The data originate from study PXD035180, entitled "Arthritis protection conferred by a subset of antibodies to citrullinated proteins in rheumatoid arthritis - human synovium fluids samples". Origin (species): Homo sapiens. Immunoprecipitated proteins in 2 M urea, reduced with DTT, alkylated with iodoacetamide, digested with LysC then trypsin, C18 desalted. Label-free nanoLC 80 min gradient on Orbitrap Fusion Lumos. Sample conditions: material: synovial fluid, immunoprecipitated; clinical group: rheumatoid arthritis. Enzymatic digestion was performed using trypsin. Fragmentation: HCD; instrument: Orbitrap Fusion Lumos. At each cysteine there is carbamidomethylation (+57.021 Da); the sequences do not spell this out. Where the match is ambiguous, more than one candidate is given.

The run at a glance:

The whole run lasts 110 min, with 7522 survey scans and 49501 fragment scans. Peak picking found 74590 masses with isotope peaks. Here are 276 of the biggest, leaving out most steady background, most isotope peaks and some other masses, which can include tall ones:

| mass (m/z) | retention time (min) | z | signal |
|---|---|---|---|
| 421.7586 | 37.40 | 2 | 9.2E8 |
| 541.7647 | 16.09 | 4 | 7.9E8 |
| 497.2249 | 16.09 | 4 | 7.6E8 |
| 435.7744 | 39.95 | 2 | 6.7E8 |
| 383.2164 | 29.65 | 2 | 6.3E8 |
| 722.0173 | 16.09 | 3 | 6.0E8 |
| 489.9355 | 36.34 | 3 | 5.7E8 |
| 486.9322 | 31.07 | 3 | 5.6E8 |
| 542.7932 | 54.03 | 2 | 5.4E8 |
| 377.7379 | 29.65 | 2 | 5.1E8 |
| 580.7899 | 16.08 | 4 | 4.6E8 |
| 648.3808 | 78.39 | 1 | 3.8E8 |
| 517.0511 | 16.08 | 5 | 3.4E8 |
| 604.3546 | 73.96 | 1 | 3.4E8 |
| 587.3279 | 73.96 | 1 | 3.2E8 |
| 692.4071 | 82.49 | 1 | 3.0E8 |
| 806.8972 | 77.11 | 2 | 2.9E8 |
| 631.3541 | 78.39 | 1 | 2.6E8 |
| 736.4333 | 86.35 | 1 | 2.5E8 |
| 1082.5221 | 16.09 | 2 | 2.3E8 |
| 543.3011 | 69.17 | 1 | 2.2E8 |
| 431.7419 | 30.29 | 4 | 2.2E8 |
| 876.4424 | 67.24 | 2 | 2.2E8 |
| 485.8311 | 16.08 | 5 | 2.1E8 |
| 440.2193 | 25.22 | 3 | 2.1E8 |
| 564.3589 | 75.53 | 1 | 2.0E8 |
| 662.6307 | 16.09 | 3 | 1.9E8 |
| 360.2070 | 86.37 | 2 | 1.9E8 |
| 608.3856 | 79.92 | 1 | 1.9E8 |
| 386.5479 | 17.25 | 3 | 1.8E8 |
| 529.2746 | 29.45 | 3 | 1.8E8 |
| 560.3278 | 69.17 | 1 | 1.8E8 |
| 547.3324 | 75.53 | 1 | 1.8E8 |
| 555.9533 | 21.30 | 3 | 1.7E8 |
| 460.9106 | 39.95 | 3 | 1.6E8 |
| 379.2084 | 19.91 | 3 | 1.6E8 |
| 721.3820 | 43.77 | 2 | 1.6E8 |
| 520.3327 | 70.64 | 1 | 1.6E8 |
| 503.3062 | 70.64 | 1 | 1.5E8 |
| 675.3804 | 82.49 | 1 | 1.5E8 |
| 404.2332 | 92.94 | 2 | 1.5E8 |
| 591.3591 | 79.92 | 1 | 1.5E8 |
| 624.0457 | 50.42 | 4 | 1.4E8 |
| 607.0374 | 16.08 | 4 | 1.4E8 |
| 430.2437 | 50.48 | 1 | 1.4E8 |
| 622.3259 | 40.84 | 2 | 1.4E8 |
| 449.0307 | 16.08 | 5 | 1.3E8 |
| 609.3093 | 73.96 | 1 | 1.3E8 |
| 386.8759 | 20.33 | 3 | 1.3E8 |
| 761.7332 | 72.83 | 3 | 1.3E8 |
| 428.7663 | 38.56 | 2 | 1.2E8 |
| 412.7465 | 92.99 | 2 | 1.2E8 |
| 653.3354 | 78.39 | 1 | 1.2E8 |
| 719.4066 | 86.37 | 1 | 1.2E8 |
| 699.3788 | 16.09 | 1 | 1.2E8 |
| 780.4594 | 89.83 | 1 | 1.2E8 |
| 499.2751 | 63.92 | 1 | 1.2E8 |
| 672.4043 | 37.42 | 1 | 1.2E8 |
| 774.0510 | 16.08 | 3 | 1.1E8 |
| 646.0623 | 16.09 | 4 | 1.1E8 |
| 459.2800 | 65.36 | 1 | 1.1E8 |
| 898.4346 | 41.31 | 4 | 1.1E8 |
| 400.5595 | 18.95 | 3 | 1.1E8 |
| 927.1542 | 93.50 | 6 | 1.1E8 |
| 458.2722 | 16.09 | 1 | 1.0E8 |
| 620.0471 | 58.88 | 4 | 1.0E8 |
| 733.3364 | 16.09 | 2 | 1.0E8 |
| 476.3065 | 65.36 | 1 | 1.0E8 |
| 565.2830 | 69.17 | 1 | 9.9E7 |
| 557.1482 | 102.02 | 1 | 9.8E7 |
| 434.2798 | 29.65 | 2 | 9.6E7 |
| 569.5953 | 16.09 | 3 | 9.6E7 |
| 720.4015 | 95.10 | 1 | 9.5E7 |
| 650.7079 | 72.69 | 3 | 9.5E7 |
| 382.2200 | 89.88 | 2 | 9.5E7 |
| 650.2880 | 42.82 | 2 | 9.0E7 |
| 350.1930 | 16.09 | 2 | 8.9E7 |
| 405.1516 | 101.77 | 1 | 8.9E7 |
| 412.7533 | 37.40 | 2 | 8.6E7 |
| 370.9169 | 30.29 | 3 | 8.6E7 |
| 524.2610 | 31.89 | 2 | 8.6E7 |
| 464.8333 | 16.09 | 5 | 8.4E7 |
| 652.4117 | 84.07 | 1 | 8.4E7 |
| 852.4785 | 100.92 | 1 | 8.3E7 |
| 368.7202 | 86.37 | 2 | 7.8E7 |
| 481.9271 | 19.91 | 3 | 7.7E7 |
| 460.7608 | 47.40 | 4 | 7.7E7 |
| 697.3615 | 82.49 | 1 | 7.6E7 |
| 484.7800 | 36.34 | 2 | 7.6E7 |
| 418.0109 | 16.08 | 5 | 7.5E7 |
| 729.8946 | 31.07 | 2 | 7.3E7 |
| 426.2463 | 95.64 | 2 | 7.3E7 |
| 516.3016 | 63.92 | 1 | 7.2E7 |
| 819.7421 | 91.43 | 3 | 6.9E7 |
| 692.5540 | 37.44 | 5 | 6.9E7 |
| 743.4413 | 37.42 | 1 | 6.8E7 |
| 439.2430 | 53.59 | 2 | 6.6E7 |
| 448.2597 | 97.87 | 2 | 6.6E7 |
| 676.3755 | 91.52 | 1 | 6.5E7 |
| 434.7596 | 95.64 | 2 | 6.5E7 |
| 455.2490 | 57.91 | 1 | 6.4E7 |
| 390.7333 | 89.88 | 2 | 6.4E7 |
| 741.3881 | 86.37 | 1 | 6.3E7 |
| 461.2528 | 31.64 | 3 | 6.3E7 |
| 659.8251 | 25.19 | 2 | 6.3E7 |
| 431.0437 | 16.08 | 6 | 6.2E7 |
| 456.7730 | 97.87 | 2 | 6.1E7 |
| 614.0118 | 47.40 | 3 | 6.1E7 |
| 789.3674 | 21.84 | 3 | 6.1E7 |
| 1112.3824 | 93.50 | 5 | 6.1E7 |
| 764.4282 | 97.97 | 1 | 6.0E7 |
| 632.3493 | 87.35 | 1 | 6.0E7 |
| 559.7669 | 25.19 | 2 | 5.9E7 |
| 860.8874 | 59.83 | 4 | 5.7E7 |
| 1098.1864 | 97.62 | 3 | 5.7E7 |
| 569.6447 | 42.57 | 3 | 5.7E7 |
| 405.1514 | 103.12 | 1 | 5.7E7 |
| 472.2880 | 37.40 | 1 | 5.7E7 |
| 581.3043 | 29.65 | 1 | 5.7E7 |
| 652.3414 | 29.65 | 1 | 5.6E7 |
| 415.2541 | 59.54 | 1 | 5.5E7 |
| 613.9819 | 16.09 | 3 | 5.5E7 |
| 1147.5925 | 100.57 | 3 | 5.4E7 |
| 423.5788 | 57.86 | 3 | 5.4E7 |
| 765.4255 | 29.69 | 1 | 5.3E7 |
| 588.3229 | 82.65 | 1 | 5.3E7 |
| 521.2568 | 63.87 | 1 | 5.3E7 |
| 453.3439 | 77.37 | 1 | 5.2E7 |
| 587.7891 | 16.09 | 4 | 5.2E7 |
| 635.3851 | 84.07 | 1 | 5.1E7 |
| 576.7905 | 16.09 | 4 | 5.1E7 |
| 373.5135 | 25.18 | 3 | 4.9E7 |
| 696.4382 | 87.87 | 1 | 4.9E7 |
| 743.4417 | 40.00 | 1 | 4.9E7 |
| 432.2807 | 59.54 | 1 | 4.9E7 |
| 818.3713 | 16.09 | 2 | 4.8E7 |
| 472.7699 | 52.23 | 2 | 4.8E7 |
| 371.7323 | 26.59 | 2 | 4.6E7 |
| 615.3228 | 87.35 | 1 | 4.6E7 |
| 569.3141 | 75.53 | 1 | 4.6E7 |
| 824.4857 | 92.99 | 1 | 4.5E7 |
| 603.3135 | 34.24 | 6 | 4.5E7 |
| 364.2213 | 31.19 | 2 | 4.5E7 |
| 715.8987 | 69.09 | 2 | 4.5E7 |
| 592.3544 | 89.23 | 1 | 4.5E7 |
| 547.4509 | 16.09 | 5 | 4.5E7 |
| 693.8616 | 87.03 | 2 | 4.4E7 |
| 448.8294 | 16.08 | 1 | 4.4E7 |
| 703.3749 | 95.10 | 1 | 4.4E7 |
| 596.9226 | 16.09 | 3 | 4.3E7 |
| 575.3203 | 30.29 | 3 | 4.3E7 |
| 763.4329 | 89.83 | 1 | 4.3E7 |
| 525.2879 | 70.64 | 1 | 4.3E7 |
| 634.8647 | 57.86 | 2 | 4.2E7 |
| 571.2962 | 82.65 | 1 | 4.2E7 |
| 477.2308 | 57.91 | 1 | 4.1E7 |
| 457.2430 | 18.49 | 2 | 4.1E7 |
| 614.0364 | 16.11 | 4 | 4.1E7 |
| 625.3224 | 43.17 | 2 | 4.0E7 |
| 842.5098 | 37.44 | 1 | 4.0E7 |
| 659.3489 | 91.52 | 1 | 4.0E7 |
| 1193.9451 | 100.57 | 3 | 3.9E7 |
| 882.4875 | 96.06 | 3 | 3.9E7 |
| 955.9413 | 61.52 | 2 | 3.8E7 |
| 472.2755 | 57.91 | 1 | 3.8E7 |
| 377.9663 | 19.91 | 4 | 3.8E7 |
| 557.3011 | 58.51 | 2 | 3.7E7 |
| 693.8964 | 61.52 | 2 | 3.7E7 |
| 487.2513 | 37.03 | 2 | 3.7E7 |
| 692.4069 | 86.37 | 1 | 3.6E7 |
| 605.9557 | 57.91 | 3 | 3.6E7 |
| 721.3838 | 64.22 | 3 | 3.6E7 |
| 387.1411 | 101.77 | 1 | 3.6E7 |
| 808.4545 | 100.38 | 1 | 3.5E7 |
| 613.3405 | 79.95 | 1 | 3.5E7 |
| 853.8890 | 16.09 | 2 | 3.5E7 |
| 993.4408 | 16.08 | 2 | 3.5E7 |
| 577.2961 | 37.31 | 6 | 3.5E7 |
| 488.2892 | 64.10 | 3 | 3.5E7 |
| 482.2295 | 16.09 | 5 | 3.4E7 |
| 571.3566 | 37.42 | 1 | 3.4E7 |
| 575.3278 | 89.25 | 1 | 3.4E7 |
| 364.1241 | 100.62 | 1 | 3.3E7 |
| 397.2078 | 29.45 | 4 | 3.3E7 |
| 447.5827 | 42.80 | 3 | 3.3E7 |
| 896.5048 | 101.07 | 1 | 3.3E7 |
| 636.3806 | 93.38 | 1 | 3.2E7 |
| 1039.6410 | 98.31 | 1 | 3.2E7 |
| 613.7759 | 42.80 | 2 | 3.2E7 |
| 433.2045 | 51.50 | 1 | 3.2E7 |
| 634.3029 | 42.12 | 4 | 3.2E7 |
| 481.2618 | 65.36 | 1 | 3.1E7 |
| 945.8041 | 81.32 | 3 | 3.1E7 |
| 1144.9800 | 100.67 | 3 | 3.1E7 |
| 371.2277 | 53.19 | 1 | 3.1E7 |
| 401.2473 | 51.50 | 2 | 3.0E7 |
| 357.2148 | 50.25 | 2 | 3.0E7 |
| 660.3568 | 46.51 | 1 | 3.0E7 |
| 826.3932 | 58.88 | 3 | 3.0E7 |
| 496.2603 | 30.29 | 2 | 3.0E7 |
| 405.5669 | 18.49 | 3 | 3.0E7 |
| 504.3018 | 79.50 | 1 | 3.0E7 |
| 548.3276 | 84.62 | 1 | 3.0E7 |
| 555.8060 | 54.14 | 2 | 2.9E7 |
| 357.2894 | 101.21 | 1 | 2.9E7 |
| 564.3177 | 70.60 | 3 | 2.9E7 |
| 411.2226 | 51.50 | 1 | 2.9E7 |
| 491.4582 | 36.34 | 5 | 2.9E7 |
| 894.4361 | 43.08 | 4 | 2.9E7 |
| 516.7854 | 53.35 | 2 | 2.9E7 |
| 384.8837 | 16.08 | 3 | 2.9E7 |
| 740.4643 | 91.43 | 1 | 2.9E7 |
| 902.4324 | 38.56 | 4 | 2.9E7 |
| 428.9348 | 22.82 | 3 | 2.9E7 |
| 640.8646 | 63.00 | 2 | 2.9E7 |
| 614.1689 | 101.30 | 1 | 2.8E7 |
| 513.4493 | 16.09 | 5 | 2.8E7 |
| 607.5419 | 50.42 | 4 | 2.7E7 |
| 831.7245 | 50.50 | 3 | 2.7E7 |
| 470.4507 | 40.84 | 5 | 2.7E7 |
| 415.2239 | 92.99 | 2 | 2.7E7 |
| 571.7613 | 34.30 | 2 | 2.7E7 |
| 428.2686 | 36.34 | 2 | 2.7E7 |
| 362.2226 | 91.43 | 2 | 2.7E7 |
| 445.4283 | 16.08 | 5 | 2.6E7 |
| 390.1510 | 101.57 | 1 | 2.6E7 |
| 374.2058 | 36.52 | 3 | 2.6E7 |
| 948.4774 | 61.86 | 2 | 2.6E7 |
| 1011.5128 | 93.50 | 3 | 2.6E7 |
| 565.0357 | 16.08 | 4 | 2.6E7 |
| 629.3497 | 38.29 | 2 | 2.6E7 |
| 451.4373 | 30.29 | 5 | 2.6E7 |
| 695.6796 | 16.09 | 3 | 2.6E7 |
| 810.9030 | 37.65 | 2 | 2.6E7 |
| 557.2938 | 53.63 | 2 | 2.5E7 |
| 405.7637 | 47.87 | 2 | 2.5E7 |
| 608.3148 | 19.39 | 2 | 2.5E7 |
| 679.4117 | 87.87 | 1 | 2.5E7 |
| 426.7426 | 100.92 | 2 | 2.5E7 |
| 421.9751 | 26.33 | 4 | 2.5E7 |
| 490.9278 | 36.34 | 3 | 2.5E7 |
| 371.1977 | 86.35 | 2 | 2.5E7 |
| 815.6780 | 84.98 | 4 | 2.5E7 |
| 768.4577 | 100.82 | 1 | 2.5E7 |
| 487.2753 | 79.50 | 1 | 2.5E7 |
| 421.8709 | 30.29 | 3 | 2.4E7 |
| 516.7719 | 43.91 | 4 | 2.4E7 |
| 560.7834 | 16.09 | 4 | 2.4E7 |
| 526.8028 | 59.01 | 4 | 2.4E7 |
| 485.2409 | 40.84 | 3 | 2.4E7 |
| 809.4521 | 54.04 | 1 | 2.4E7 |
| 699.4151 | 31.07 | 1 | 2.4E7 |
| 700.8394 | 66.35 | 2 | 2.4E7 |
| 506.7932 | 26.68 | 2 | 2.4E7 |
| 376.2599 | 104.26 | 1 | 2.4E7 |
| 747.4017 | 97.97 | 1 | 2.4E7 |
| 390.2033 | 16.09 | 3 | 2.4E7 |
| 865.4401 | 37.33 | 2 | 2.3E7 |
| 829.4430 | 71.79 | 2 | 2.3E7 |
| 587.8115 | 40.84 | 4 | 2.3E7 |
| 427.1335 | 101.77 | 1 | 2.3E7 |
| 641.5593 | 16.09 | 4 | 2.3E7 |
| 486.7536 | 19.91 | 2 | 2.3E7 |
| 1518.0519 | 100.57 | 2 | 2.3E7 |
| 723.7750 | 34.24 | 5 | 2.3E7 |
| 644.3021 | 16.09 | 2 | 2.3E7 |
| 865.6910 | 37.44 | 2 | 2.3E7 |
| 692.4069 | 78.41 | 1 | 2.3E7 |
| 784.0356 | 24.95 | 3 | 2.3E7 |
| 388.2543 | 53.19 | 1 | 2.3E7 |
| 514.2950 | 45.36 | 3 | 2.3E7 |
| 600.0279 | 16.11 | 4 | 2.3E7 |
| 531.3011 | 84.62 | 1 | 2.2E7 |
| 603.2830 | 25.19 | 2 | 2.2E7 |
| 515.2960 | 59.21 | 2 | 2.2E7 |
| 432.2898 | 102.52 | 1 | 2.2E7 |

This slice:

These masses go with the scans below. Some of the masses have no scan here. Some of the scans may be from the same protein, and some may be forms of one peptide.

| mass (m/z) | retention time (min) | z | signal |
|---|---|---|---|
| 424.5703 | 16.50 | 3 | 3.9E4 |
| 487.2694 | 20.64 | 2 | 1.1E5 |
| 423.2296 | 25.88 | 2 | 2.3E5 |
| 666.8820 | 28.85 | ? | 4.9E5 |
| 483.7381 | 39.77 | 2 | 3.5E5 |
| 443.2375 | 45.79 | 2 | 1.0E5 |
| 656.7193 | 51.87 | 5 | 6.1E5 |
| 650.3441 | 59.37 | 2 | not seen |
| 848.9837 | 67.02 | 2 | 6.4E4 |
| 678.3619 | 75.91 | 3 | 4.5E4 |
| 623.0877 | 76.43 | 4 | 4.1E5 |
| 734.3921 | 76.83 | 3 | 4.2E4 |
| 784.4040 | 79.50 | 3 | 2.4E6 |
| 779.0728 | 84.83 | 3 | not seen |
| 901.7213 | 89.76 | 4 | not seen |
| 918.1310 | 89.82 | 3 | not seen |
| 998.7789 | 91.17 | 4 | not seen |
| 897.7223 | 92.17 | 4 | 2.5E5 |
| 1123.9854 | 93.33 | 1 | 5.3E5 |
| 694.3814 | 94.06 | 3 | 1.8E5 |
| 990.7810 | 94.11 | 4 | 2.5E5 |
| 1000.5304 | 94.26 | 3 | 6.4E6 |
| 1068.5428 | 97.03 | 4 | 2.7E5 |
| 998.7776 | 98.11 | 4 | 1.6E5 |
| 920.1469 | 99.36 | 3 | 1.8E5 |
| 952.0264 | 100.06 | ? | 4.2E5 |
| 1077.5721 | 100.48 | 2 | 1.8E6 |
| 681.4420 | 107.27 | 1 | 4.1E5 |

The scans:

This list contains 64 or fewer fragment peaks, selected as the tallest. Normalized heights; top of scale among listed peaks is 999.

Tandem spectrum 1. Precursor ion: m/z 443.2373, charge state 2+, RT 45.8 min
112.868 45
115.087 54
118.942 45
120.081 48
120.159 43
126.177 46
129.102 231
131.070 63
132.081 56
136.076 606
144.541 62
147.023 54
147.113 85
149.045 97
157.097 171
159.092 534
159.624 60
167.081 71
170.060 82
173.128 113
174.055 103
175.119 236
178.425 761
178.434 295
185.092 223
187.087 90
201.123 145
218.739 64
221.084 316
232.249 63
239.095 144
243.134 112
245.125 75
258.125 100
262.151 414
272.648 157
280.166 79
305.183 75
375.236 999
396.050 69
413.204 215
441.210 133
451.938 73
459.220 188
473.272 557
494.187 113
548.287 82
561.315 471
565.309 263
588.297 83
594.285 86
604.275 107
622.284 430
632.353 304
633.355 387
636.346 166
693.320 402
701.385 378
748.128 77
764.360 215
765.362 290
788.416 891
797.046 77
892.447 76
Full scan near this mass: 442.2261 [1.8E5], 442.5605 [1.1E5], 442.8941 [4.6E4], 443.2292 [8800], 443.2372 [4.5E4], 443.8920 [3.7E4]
Candidate: PSLDPASAK (0.99)
Peak identities:
129.102,y1-H2O
147.113,y1
157.097,a2
167.081,b2-H2O
185.092,b2
201.123,y2-NH3
280.166,b3-H2O
305.183,y3
413.204,b4
473.272,y5
588.297,y6
701.385,y7
788.416,y8

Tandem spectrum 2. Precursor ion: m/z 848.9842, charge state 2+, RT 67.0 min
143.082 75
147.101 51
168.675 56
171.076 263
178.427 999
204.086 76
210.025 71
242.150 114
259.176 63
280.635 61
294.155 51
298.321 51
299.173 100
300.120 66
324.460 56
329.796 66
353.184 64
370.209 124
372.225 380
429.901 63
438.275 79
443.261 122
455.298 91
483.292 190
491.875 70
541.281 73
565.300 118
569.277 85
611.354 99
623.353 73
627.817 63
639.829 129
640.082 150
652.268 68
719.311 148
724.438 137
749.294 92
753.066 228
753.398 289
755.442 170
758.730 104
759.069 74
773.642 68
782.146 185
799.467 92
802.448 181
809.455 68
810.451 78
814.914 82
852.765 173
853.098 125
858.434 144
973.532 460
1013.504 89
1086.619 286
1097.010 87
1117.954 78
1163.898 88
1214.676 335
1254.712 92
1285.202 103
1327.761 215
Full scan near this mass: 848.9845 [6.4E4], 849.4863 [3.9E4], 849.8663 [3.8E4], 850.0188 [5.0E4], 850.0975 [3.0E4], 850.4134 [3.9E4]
Candidate: AGLQLQISSSGVIAPGAK (0.90)
Peak identities:
242.150,b3
299.173,int GLQ
353.184,b4-NH3
370.209,b4
372.225,y4
443.261,y5
455.298,a5
483.292,b5
611.354,b6
724.438,b7
799.467,y9
973.532,y11
1086.619,y12
1214.676,y13
1254.712,b13
1327.761,y14

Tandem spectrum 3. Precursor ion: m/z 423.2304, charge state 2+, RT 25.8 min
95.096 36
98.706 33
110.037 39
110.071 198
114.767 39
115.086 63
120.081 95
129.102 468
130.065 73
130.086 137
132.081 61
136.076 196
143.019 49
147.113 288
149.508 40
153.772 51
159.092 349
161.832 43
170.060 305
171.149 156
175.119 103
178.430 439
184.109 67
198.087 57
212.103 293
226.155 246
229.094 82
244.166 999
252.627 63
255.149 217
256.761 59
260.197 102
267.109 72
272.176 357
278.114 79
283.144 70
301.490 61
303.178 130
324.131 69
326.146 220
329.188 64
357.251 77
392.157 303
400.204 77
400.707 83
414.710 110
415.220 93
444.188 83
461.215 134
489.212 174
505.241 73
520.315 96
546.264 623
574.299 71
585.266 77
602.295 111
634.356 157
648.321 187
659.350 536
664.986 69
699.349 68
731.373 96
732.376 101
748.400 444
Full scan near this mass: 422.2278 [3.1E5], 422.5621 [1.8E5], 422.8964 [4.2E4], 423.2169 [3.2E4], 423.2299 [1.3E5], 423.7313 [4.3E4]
Candidate: PNNYLPK (0.99)
Peak identities:
129.102,y1-H2O
130.086,y1-NH3
136.076,Imm-Y
147.113,y1
184.109,a2
212.103,b2
226.155,y2-H2O
244.166,y2
326.146,b3
357.251,y3
392.157,int NNY
461.215,a4
489.212,b4
505.241,int NNYL
520.315,y4
574.299,a5
585.266,b5-NH3
602.295,b5
634.356,y5
699.349,b6
731.373,y6-NH3
748.400,y6

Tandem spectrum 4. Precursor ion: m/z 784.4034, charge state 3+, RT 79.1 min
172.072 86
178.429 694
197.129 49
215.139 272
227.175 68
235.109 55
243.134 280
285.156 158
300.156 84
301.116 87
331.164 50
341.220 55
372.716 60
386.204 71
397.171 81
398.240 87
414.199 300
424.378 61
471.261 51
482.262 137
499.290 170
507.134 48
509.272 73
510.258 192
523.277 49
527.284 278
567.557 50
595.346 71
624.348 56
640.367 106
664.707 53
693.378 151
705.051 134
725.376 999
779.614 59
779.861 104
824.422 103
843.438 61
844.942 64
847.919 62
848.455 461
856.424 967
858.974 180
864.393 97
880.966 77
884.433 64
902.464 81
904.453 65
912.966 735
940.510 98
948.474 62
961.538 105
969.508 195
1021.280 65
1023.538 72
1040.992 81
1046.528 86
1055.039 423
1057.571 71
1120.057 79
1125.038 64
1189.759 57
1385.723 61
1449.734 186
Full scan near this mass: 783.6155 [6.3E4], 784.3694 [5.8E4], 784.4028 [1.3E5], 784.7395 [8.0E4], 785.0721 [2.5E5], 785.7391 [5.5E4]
Candidate: IEGNLIFDPNNYLPKESM[Oxidation]LK (0.90)
Peak identities:
172.072,int GN
215.139,a2
227.175,int LI
243.134,b2
285.156,int GNL
300.156,b3
301.116,int EGN
341.220,int NLI
386.204,a4
397.171,b4-NH3
398.240,int GNLI
414.199,b4
499.290,a5
509.272,b5-H2O
510.258,b5-NH3
527.284,b5
640.367,b6
693.378,y12-CH4SO++
725.376,y12++
824.422,y14-CH4SO++
848.455,y7
856.424,y14++
880.966,y15-CH4SO++
902.464,b8
904.453,y15-NH3++
912.966,y15++
961.538,y8
969.508,y16++
1046.528,y18-NH3++
1055.039,y18++
1449.734,y12

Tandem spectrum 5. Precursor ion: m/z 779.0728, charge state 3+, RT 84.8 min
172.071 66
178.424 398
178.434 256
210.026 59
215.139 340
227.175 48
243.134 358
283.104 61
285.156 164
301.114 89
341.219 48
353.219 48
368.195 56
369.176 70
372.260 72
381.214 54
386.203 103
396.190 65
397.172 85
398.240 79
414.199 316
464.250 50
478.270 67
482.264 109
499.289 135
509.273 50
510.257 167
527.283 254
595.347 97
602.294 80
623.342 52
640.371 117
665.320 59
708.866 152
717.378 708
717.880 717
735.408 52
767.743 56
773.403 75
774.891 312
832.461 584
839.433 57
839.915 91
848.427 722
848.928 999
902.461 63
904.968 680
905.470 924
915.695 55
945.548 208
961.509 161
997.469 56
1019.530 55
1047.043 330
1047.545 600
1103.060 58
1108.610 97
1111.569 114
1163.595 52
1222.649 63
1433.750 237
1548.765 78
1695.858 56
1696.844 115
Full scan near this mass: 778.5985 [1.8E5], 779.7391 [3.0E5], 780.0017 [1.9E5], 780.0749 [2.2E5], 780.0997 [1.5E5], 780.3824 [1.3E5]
Relative to scan 4, the neutral mass is about 15.99 Da lighter. Shared peaks include scan 4's b2, b4, b5, b6 and b8. Moved by the same mass, divided by the ion's charge: scan 4's y7 to 832.461, y8 to 945.548, y12 to 1433.750, y12++ to 717.378, y14++ to 848.427.
Candidate: IEGNLIFDPNNYLPKESMLK (0.99)
Peak identities:
172.071,int GN
215.139,a2
227.175,int LI
243.134,b2
283.104,int EGN-H2O
285.156,int GNL
301.114,int EGN
341.219,int NLI
386.203,a4
396.190,b4-H2O
397.172,b4-NH3
398.240,int GNLI
414.199,b4
478.270,y4
499.289,a5
509.273,b5-H2O
510.257,b5-NH3
527.283,b5
602.294,int PNNYL
623.342,b6-NH3
640.371,b6
708.866,y12-NH3++
717.378,y12++
717.880,y12++ M+1
735.408,y6
773.403,p-NH3+++
774.891,y13++
832.461,y7
839.915,y14-NH3++
848.427,y14++
848.928,y14++ M+1
902.461,b8
904.968,y15++
905.470,y15++ M+1
945.548,y8
961.509,y16++
1047.043,y18++
1047.545,y18++ M+1
1103.060,y19-NH3++
1108.610,y9
1111.569,y19++
1222.649,y10
1433.750,y12
1548.765,y13
1695.858,y14

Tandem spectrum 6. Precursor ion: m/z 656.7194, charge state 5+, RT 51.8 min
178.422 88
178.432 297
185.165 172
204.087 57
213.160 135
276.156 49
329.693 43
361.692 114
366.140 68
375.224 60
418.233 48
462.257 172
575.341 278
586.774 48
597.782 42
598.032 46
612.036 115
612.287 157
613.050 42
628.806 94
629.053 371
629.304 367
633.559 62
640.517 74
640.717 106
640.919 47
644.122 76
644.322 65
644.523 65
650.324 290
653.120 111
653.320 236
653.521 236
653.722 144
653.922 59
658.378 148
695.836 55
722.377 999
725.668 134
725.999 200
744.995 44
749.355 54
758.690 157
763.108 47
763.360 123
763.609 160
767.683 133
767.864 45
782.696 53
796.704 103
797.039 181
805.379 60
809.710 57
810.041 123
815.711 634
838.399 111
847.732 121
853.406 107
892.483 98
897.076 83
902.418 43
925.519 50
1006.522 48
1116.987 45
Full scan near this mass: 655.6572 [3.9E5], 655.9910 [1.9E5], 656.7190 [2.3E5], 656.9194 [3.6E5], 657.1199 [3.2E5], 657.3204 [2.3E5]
Candidate: VLVDHFGYTKDDKHEQDM[Oxidation]VNGIM[Oxidation]LSVEK (0.90)
Peak identities:
185.165,a2
213.160,b2
276.156,y2
329.693,y6-CH4SO++
361.692,y6++
375.224,y3
418.233,y7++
462.257,y4
575.341,y5
653.120,p-H2O^5
653.320,p-NH3^5
653.521,p-NH3^5 M+1
653.722,p-NH3^5 M+2
653.922,p-NH3^5 M+3
658.378,y6-CH4SO
695.836,b12++
722.377,y6
725.668,b18+++
725.999,b18+++ M+1
758.690,b19+++
796.704,b20+++
797.039,b20+++ M+1
815.711,b21+++
853.406,b22+++
892.483,y8
902.418,b23+++
1006.522,y9

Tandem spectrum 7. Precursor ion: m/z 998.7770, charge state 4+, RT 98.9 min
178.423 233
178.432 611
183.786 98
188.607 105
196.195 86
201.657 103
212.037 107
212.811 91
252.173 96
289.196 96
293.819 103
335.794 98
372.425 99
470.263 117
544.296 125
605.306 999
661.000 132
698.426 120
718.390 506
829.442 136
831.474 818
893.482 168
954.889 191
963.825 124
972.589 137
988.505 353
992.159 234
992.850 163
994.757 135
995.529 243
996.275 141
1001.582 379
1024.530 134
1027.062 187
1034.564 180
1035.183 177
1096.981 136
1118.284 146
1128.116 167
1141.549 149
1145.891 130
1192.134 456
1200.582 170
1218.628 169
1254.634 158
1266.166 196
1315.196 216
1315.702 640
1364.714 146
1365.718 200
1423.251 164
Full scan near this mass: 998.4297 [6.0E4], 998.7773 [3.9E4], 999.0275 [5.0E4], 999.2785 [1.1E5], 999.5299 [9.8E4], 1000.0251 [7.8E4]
Candidate: AGVKLEVANM[Dioxidation]QAELVAKPSVSVEFVTNM[Oxidation]GIIIPDFAR (0.35)
Peak identities:
470.263,int PSVSV
605.306,y5
718.390,y6
831.474,y7
1001.582,y9
1034.564,b20++
1192.134,b23++
1315.196,b25++
1315.702,b25++ M+1
1365.718,b26++

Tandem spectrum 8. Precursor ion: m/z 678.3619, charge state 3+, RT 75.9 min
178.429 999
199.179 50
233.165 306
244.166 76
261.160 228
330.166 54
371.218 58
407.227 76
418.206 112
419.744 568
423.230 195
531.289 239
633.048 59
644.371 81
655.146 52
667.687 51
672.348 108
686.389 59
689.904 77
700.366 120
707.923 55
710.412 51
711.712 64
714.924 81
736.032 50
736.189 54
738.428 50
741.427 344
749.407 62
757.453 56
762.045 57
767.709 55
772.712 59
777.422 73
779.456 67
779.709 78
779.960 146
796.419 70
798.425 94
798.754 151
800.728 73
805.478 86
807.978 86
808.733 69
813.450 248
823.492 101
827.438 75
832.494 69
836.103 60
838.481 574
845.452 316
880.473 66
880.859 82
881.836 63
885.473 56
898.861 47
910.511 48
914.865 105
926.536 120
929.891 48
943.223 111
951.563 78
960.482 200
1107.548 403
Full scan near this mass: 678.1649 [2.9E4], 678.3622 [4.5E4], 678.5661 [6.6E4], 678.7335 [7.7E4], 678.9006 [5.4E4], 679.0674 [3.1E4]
Candidate: SAKIEGNLIFDPNNYLPK (0.90)
Peak identities:
244.166,y2
407.227,b8++
423.230,y7++
700.366,b7
796.419,b8-NH3
813.450,b8
845.452,y7
926.536,b9
960.482,y8
1107.548,y9

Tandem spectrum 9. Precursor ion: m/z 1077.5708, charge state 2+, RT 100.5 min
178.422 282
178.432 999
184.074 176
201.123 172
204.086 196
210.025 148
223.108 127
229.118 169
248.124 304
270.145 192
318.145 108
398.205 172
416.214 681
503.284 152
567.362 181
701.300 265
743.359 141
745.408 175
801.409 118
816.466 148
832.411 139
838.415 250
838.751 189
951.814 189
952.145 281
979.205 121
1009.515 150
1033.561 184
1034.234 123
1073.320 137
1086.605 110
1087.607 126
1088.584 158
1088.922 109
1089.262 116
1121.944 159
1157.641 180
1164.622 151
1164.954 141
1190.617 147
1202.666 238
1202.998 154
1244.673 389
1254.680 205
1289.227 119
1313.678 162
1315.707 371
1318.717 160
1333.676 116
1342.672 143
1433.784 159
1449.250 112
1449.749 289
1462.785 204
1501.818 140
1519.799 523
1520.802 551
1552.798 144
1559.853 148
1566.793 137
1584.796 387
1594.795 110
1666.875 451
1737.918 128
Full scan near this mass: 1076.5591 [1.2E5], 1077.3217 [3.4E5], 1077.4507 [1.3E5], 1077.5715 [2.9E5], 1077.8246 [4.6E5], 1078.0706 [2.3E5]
Candidate: TTLTAFGFASADLIEIGLEGK (0.99)
Peak identities:
503.284,y5
745.408,y7
1086.605,y10
1087.607,y10 M+1
1157.641,y11
1244.673,y12
1315.707,y13
1462.785,y14
1519.799,y15
1520.802,y15 M+1
1666.875,y16
1737.918,y17

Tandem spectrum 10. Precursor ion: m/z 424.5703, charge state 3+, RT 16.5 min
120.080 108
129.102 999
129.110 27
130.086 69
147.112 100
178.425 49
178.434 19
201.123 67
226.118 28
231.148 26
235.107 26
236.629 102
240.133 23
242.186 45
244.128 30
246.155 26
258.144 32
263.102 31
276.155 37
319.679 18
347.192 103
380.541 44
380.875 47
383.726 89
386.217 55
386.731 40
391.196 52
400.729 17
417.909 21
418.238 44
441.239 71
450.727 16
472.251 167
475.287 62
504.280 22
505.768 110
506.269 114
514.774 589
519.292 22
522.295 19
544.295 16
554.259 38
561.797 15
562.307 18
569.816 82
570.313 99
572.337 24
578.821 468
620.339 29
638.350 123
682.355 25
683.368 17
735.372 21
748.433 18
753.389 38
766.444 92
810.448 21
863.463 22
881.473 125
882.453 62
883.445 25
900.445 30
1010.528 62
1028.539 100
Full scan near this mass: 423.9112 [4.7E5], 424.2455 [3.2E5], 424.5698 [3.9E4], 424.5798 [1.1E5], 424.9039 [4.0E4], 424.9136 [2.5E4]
Candidate: DLKSKEVPEAR (0.90)
Peak identities:
201.123,a2
236.629,y4++
246.155,y2
400.729,b7++
472.251,y4
522.295,y9++
572.337,b5
682.355,y6-H2O
683.368,b6-H2O
810.448,y7-H2O

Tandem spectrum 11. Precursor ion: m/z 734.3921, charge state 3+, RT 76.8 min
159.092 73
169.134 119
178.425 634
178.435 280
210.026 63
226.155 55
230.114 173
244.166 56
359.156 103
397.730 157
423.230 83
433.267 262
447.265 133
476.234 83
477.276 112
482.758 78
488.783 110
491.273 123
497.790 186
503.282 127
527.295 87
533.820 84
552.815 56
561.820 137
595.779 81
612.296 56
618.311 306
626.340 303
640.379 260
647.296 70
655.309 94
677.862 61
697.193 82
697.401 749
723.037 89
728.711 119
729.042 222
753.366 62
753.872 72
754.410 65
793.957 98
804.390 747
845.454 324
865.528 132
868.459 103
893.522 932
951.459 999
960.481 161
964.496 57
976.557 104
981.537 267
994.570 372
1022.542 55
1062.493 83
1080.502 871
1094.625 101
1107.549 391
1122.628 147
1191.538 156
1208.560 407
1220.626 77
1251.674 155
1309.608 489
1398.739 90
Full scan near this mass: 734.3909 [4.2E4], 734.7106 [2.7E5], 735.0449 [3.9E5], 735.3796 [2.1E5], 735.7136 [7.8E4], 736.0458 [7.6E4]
Against scan 8, the neutral mass is about 168.09 Da heavier. Shared peaks include scan 8's y2, y7, y7++, y8 and y9. Moved by the same mass, divided by the ion's charge: scan 8's b7 to 868.459 (b9 here), b8 to 981.537 (b10 here), b8++ to 491.273 (b10++ here), b9 to 1094.625 (b11 here).
Candidate: PASAKIEGNLIFDPNNYLPK (0.90)
Peak identities:
226.155,y2-H2O
230.114,int ASA
244.166,y2
423.230,y7++
482.758,b10-NH3++
491.273,b10++
728.711,p-NH3+++
729.042,p-NH3+++ M+1
754.410,b8
845.454,y7
868.459,b9
960.481,y8
981.537,b10
1094.625,b11
1107.549,y9
1220.626,y10

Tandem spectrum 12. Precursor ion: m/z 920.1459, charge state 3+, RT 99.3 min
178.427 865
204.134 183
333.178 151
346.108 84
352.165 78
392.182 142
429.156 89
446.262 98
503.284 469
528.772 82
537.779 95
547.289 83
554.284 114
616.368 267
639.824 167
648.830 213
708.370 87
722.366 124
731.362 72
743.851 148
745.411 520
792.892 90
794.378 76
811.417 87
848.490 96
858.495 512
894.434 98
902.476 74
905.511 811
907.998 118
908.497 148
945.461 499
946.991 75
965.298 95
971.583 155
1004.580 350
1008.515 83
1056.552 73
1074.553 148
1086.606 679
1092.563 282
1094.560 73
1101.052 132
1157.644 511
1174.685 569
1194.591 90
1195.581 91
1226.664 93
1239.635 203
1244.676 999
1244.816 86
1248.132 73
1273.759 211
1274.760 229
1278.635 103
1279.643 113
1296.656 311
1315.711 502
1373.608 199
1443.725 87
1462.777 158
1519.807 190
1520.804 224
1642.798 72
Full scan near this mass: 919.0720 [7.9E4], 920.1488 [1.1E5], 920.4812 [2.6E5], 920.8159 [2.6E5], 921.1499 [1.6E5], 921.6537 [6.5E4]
Relative to scan 9, this peptide measures about 604.29 Da heavier. Shared peaks include scan 9's y5, y7, y10, y11, y12, y13, y14 and y15.
Candidate: ESM[Oxidation]LKTTLTAFGFASADLIEIGLEGK (0.99)
Peak identities:
204.134,y2
333.178,y3
346.108,b3-H2O
352.165,int FGF
446.262,y4
503.284,y5
537.779,b10-H2O++
616.368,y6
639.824,b12-H2O++
648.830,b12++
722.366,b13++
745.411,y7
792.892,b15-NH3++
858.495,y8
894.434,b17++
971.583,y9
1074.553,b10-H2O
1086.606,y10
1092.563,b10
1157.644,y11
1226.664,y12-H2O
1239.635,b11
1244.676,y12
1278.635,b12-H2O
1279.643,b12-H2O M+1
1296.656,b12
1315.711,y13
1443.725,b13
1462.777,y14
1519.807,y15
1520.804,y15 M+1

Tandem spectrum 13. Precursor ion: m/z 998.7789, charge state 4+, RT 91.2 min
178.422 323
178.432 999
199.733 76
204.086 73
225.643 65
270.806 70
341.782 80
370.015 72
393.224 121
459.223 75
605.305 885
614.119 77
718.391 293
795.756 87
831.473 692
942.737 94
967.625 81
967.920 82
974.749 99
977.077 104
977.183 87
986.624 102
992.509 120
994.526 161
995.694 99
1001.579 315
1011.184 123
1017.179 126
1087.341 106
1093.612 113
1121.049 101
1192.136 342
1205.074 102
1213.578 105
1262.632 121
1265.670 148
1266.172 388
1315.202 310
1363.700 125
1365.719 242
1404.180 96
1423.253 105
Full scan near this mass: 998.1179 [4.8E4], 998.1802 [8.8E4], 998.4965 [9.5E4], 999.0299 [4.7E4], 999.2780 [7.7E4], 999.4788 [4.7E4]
Candidate: AGVKLEVANM[Dioxidation]QAELVAKPSVSVEFVTNM[Oxidation]GIIIPDFAR (0.35)
Peak identities:
393.224,y3
605.305,y5
718.391,y6
831.473,y7
994.526,p-NH3++++
1001.579,y9
1192.136,b23++
1265.670,b24++
1266.172,b24++ M+1
1315.202,b25++
1363.700,y12
1365.719,b26++

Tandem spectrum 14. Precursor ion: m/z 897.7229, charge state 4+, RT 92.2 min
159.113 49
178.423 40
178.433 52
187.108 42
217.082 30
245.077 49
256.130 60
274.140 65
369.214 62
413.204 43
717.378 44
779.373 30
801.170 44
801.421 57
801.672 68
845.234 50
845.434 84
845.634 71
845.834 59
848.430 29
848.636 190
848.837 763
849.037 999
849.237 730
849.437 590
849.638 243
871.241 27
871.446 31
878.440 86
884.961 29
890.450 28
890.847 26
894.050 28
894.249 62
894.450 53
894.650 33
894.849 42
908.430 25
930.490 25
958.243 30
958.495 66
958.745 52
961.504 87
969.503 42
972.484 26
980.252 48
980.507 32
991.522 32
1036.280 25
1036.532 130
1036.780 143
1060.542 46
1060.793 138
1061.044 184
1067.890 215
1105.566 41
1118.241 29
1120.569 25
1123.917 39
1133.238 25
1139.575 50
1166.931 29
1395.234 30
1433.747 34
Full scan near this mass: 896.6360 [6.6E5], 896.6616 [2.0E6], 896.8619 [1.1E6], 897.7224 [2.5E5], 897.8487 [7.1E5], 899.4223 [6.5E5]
Compared with scan 5, the neutral mass is about 1252.67 Da heavier. Shared peaks include scan 5's y12, y12++, y14++ and y16++.
Candidate: SVSLPSLDPASAKIEGNLIFDPNNYLPKESMLK (0.90)
Peak identities:
159.113,a2
187.108,b2
256.130,b3-H2O
274.140,b3
369.214,b4-H2O
717.378,y12++
848.430,y14++
930.490,y25+++
961.504,y16++
1036.532,b11-H2O
1067.890,y29+++
1395.234,y25++
1433.747,y12

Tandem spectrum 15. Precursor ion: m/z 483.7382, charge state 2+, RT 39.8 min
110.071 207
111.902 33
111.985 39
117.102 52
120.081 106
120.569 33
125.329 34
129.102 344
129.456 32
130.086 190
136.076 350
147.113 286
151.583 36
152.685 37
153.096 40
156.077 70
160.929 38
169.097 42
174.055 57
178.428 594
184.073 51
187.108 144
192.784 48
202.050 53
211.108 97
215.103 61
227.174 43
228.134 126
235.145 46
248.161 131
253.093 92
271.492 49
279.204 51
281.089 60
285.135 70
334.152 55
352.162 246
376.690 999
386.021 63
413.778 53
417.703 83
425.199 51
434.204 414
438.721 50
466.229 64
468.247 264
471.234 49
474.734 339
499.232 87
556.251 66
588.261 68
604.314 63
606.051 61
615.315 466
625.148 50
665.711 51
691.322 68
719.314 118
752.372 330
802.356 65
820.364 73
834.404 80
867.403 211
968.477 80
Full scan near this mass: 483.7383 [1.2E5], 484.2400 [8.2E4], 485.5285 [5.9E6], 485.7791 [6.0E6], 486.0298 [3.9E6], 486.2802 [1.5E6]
Candidate: VDHFGYTK (0.99)
Peak identities:
110.071,Imm-H
120.081,Imm-F
129.102,y1-H2O
130.086,y1-NH3
136.076,Imm-Y
147.113,y1
187.108,a2
215.103,b2
248.161,y2
253.093,int DH
285.135,int HF
334.152,b3-H2O
352.162,b3
376.690,y6++
425.199,y7-H2O++
434.204,y7++
468.247,y4
471.234,a4
474.734,p-H2O++
499.232,b4
556.251,b5
615.315,y5
691.322,a6
719.314,b6
752.372,y6
802.356,b7-H2O
820.364,b7
867.403,y7

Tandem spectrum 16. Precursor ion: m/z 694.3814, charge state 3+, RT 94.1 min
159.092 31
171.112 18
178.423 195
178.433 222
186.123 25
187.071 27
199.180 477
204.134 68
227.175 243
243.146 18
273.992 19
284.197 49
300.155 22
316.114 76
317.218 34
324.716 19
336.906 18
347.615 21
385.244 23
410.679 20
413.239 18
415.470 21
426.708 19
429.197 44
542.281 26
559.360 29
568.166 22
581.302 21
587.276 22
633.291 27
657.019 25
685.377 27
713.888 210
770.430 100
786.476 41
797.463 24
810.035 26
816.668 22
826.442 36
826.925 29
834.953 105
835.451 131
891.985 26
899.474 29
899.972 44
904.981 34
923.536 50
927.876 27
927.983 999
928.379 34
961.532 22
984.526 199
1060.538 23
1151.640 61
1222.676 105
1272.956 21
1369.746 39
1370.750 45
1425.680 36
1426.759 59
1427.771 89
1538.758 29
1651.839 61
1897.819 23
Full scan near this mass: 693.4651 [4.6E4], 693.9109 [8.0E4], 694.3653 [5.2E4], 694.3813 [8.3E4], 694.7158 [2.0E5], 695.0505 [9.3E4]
Candidate: ILGEELGFAS[Formyl]LHDLQLLGK (0.90)
Peak identities:
171.112,int LG
186.123,y2-H2O
187.071,int GE
199.180,a2
204.134,y2
227.175,b2
284.197,b3
300.155,int LGE
316.114,int GEE
317.218,y3
385.244,a4
413.239,b4
429.197,int LGEE
542.281,b5
685.377,y12++
713.888,y13++
770.430,y14++
786.476,y7
826.442,y15-NH3++
834.953,y15++
835.451,y15++ M+1
899.474,y16++
899.972,y16++ M+1
923.536,y8
927.983,y17++
984.526,y18++
1151.640,y10
1222.676,y11
1369.746,y12
1370.750,y12 M+1
1426.759,y13
1427.771,y13 M+1
1651.839,b15

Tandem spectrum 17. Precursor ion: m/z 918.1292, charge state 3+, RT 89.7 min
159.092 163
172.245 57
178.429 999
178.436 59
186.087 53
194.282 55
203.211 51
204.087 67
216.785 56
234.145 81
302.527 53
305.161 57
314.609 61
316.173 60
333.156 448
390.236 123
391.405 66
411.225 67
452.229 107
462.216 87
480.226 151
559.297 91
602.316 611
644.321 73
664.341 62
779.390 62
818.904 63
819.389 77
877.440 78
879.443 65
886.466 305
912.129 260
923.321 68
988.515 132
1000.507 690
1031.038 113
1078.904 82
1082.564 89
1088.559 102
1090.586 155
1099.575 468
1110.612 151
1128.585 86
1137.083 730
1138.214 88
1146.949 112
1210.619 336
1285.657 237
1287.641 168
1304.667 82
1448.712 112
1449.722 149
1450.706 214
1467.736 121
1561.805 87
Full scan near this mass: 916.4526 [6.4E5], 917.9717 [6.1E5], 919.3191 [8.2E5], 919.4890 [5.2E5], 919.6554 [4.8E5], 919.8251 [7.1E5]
Candidate: QGFFPDSVNKALYWVNGQVPDGVSK (0.99)
Peak identities:
159.092,Imm-W
186.087,b2
234.145,y2
305.161,a3
333.156,b3
390.236,y4
452.229,a4
462.216,b4-H2O
480.226,b4
602.316,y6
644.321,b12-NH3++
886.466,y9
912.129,p-H2O+++
1000.507,y10
1031.038,y19++
1088.559,y20++
1099.575,y11
1137.083,y21++
1210.619,y22++
1285.657,y12
1287.641,b12-NH3
1304.667,b12
1448.712,y13
1449.722,b13-H2O
1450.706,b13-NH3
1467.736,b13
1561.805,y14

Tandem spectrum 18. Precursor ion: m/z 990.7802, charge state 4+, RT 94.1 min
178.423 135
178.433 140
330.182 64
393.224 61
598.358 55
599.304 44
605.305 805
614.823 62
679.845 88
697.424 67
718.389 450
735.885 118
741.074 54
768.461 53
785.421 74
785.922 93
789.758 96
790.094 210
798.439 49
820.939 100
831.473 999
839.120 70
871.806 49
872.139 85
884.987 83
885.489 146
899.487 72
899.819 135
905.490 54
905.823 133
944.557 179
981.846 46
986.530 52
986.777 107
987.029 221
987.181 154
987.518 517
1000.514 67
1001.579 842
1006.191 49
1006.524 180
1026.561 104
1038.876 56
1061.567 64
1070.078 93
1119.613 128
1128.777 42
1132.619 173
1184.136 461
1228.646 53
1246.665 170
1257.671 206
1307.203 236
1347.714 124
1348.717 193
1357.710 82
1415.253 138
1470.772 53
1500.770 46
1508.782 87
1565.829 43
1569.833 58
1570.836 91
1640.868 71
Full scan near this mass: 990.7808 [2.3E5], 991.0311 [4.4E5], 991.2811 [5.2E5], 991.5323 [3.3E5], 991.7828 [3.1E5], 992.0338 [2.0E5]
Candidate: AGVKLEVANM[Oxidation]QAELVAKPSVSVEFVTNMGIIIPDFAR (0.99)
Peak identities:
393.224,y3
598.358,b6
599.304,int PSVSVE
605.305,y5
614.823,b12++
697.424,b7
718.389,y6
735.885,b14++
768.461,b8
785.421,b15++
785.922,b15++ M+1
789.758,b23+++
790.094,b23+++ M+1
820.939,b16++
831.473,y7
871.806,b25+++
872.139,b25+++ M+1
884.987,b17++
885.489,b17++ M+1
905.490,b26+++
905.823,b26+++ M+1
944.557,y8
986.530,p-NH3++++
986.777,p-NH3++++ M+1
987.029,p-NH3++++ M+2
987.181,b28+++
987.518,b28+++ M+1
1001.579,y9
1006.191,b29+++
1026.561,b20++
1061.567,b21-NH3++
1070.078,b21++
1119.613,b22++
1132.619,y10
1184.136,b23++
1228.646,b12
1246.665,y11
1257.671,b24++
1307.203,b25++
1347.714,y12
1348.717,b26-H2O++
1470.772,b14
1508.782,b29++
1569.833,b15
1570.836,b15 M+1
1640.868,b16

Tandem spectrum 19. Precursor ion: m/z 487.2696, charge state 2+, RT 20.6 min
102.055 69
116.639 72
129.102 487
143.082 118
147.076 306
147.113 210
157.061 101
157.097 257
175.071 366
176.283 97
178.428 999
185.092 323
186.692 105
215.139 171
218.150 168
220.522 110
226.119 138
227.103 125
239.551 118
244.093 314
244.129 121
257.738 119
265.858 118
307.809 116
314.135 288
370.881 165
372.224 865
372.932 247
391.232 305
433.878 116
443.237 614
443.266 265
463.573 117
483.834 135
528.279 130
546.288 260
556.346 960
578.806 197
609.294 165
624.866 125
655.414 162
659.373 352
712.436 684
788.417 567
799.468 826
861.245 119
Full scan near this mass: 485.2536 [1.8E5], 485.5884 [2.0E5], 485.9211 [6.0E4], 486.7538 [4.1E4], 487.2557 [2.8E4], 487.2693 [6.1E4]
Compared with scan 2, this peptide measures about 723.43 Da lighter. Shared peaks include scan 2's y4, y5 and y9.
Candidate: SSSGVIAPGAK (0.99)
Peak identities:
129.102,y1-H2O
147.076,a2
147.113,y1
157.061,b2-H2O
157.097,int GV
175.071,b2
218.150,y2
226.119,int APG
244.093,b3-H2O
244.129,int SGV
372.224,y4
391.232,y9-H2O++
443.266,y5
556.346,y6
655.414,y7
712.436,y8
799.468,y9

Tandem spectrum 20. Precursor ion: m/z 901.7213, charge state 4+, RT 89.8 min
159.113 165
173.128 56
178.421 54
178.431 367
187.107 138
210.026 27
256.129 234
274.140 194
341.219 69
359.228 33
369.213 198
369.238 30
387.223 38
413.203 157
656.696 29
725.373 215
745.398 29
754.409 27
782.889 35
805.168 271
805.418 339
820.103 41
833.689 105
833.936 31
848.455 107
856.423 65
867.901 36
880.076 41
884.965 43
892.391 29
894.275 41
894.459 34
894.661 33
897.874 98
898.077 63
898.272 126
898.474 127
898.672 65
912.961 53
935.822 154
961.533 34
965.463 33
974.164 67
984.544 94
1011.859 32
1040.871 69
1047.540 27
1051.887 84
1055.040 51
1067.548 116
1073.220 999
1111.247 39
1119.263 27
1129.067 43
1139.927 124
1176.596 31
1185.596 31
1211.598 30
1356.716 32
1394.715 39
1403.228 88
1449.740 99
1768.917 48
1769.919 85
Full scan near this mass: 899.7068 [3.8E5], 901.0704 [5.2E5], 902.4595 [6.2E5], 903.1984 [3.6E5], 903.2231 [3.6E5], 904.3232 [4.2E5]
Compared with scan 14, the neutral mass is about 15.99 Da heavier. The peaks in common include scan 14's b2 and b3. Shifted by that mass, divided by the ion's charge: scan 14's y12 to 1449.740, y12++ to 725.373, y14++ to 856.423, y25++ to 1403.228, y25+++ to 935.822.
Candidate: SVSLPSLDPASAKIEGNLIFDPNNYLPKESM[Oxidation]LK (0.90)
Peak identities:
159.113,a2
187.107,b2
256.129,b3-H2O
274.140,b3
341.219,int NLI
359.228,a4
369.213,b4-H2O
387.223,b4
413.203,int PSLD
725.373,y12++
782.889,y13++
833.936,b17++
848.455,y7
856.423,y14++
912.961,y15++
935.822,y25+++
961.533,y8
974.164,y26+++
1011.859,y27+++
1040.871,y28+++
1055.040,y18++
1073.220,y29+++
1139.927,y31+++
1394.715,y25-NH3++
1403.228,y25++
1449.740,y12

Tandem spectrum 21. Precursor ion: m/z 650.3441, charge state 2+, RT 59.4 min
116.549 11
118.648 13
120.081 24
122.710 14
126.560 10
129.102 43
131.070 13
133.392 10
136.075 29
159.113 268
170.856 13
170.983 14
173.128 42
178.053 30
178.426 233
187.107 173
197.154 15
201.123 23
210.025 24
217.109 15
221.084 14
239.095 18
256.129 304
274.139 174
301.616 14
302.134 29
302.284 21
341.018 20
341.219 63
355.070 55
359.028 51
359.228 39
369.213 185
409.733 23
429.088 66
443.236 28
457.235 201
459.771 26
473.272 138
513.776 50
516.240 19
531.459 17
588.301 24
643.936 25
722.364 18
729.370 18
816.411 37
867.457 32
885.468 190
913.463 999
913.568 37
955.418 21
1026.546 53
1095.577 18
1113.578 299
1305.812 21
Candidate: SVSLPS[Formyl]LDPASAK (0.75)
Peak identities:
129.102,y1-H2O
159.113,a2
187.107,b2
201.123,y2-NH3
256.129,b3-H2O
274.139,b3
369.213,b4-H2O
457.235,y9++
473.272,y5
513.776,y10++
588.301,y6
816.411,y8
913.463,y9
1026.546,y10
1095.577,y11-H2O
1113.578,y11

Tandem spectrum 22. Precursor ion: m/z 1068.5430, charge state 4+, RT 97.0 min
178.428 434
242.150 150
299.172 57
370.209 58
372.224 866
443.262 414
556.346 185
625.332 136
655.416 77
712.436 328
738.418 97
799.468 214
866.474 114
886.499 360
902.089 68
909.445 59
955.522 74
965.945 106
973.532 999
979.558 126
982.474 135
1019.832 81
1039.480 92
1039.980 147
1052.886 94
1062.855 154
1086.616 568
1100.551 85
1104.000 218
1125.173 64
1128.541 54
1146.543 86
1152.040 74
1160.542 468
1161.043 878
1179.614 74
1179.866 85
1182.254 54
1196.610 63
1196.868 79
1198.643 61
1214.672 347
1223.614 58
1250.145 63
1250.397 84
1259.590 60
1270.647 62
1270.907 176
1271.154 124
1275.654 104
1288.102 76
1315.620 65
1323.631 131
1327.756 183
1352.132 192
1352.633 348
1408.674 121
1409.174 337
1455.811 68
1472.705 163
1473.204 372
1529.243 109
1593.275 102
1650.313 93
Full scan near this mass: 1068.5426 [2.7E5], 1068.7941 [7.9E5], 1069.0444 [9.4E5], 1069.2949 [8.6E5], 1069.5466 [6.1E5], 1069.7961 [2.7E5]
Compared with scan 2, this peptide measures about 2574.19 Da heavier. Recurring here: scan 2's y4, y5, y9, y11, y12, y13 and y14.
Candidate: GSKNDFFLHYIFM[Oxidation]ENAFELPTGAGLQLQISSSGVIAPGAK (0.99)
Peak identities:
242.150,int LQ
299.172,int GLQ
370.209,int QLQ
372.224,y4
443.262,y5
556.346,y6
655.416,y7
712.436,y8
799.468,y9
886.499,y10
909.445,b8
955.522,y11-H2O
965.945,b16++
973.532,y11
1019.832,b27+++
1039.480,b17++
1039.980,b17++ M+1
1086.616,y12
1104.000,b18++
1160.542,b19++
1161.043,b19++ M+1
1214.672,y13
1259.590,b21++
1288.102,b22++
1323.631,b23++
1327.756,y14
1352.132,b24++
1352.633,b24++ M+1
1408.674,b25++
1409.174,b25++ M+1
1455.811,y15
1472.705,b26++
1473.204,b26++ M+1
1529.243,b27++
1593.275,b28++

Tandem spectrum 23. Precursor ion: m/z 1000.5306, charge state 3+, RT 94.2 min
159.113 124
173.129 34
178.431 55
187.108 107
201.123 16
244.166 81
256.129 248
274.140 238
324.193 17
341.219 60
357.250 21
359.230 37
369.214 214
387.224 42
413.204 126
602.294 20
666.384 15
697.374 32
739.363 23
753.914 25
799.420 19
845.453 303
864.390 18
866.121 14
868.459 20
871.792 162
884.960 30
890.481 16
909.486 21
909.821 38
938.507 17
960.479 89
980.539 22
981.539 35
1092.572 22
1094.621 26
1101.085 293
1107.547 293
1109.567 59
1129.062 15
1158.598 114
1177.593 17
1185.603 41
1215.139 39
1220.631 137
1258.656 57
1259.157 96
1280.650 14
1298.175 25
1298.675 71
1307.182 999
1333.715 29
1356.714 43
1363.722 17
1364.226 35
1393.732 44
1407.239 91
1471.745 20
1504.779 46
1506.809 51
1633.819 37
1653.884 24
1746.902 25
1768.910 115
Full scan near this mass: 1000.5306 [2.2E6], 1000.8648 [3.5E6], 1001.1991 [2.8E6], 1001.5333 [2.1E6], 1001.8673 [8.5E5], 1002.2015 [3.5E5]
Against scan 14, this peptide measures about 588.29 Da lighter. The peaks in common include that scan's b2 and b3. Moved by the same mass, divided by the ion's charge: that scan's y12 to 845.453 (y7 here), y25++ to 1101.085 (y20++ here).
Candidate: SVSLPSLDPASAKIEGNLIFDPNNYLPK (0.99)
Peak identities:
159.113,a2
173.129,int SL-CO
187.108,b2
201.123,int SL
244.166,y2
256.129,b3-H2O
274.140,b3
341.219,int NLI
357.250,y3
359.230,a4
369.214,b4-H2O
387.224,b4
413.204,int PSLD
602.294,int PNNYL
666.384,b7-H2O
799.420,b8
845.453,y7
890.481,b18++
909.486,y25+++
909.821,y25+++ M+1
938.507,b19-NH3++
960.479,y8
1092.572,y20-NH3++
1101.085,y20++
1107.547,y9
1158.598,y21++
1215.139,y22++
1220.631,y10
1258.656,y23++
1259.157,y23++ M+1
1298.175,y24-H2O++
1298.675,y24-NH3++
1307.182,y24++
1333.715,y11
1363.722,y25++
1364.226,y25++ M+1
1407.239,y26++
1504.779,y13
1633.819,y14
1746.902,y15

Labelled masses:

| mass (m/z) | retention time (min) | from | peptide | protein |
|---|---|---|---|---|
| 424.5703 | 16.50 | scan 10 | DLKSKEVPEAR | APOB |
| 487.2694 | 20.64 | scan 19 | SSSGVIAPGAK | APOB |
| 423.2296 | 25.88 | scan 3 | PNNYLPK | APOB |
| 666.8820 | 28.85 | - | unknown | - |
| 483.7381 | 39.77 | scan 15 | VDHFGYTK | APOB |
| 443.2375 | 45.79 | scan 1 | PSLDPASAK | APOB |
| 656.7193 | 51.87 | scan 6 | VLVDHFGYTKDDKHEQDM[Oxidation]VNGIM[Oxidation]LSVEK | APOB |
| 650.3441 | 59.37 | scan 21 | SVSLPS[Formyl]LDPASAK (uncertain) | APOB, if the peptide is right |
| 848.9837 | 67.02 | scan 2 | AGLQLQISSSGVIAPGAK | APOB |
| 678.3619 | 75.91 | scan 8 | SAKIEGNLIFDPNNYLPK | APOB |
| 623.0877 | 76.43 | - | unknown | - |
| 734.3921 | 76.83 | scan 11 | PASAKIEGNLIFDPNNYLPK | APOB |
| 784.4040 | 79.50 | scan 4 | IEGNLIFDPNNYLPKESM[Oxidation]LK | APOB |
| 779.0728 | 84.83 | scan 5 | IEGNLIFDPNNYLPKESMLK | APOB |
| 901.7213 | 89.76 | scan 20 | SVSLPSLDPASAKIEGNLIFDPNNYLPKESM[Oxidation]LK | APOB |
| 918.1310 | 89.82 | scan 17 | QGFFPDSVNKALYWVNGQVPDGVSK | APOB |
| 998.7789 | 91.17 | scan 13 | AGVKLEVANM[Dioxidation]QAELVAKPSVSVEFVTNM[Oxidation]GIIIPDFAR (only a guess) | APOB, if the peptide is right |
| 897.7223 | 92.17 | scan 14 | SVSLPSLDPASAKIEGNLIFDPNNYLPKESMLK | APOB |
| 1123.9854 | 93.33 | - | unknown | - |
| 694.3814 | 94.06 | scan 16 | ILGEELGFAS[Formyl]LHDLQLLGK | APOB |
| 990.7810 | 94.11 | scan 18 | AGVKLEVANM[Oxidation]QAELVAKPSVSVEFVTNMGIIIPDFAR | APOB |
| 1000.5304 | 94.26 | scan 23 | SVSLPSLDPASAKIEGNLIFDPNNYLPK | APOB |
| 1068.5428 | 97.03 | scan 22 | GSKNDFFLHYIFM[Oxidation]ENAFELPTGAGLQLQISSSGVIAPGAK | APOB |
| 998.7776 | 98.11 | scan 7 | AGVKLEVANM[Dioxidation]QAELVAKPSVSVEFVTNM[Oxidation]GIIIPDFAR (only a guess) | APOB, if the peptide is right |
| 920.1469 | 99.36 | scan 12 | ESM[Oxidation]LKTTLTAFGFASADLIEIGLEGK | APOB |
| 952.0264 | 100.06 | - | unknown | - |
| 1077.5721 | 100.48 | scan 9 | TTLTAFGFASADLIEIGLEGK | APOB |
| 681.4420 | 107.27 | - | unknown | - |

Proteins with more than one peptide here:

- Scans 1, 2, 3, 4, 5, 6, 8, 9, 10, 11, 12, 14, 15, 16, 17, 18, 19, 20, 22 and 23: 18 peptides of Apolipoprotein B-100 (APOB, P04114). These scans cover residues 642-695, 708-760, 764-774, 779-797 and 820-896 of its 4563 residues. Scans 7, 13 and 21 may belong here too.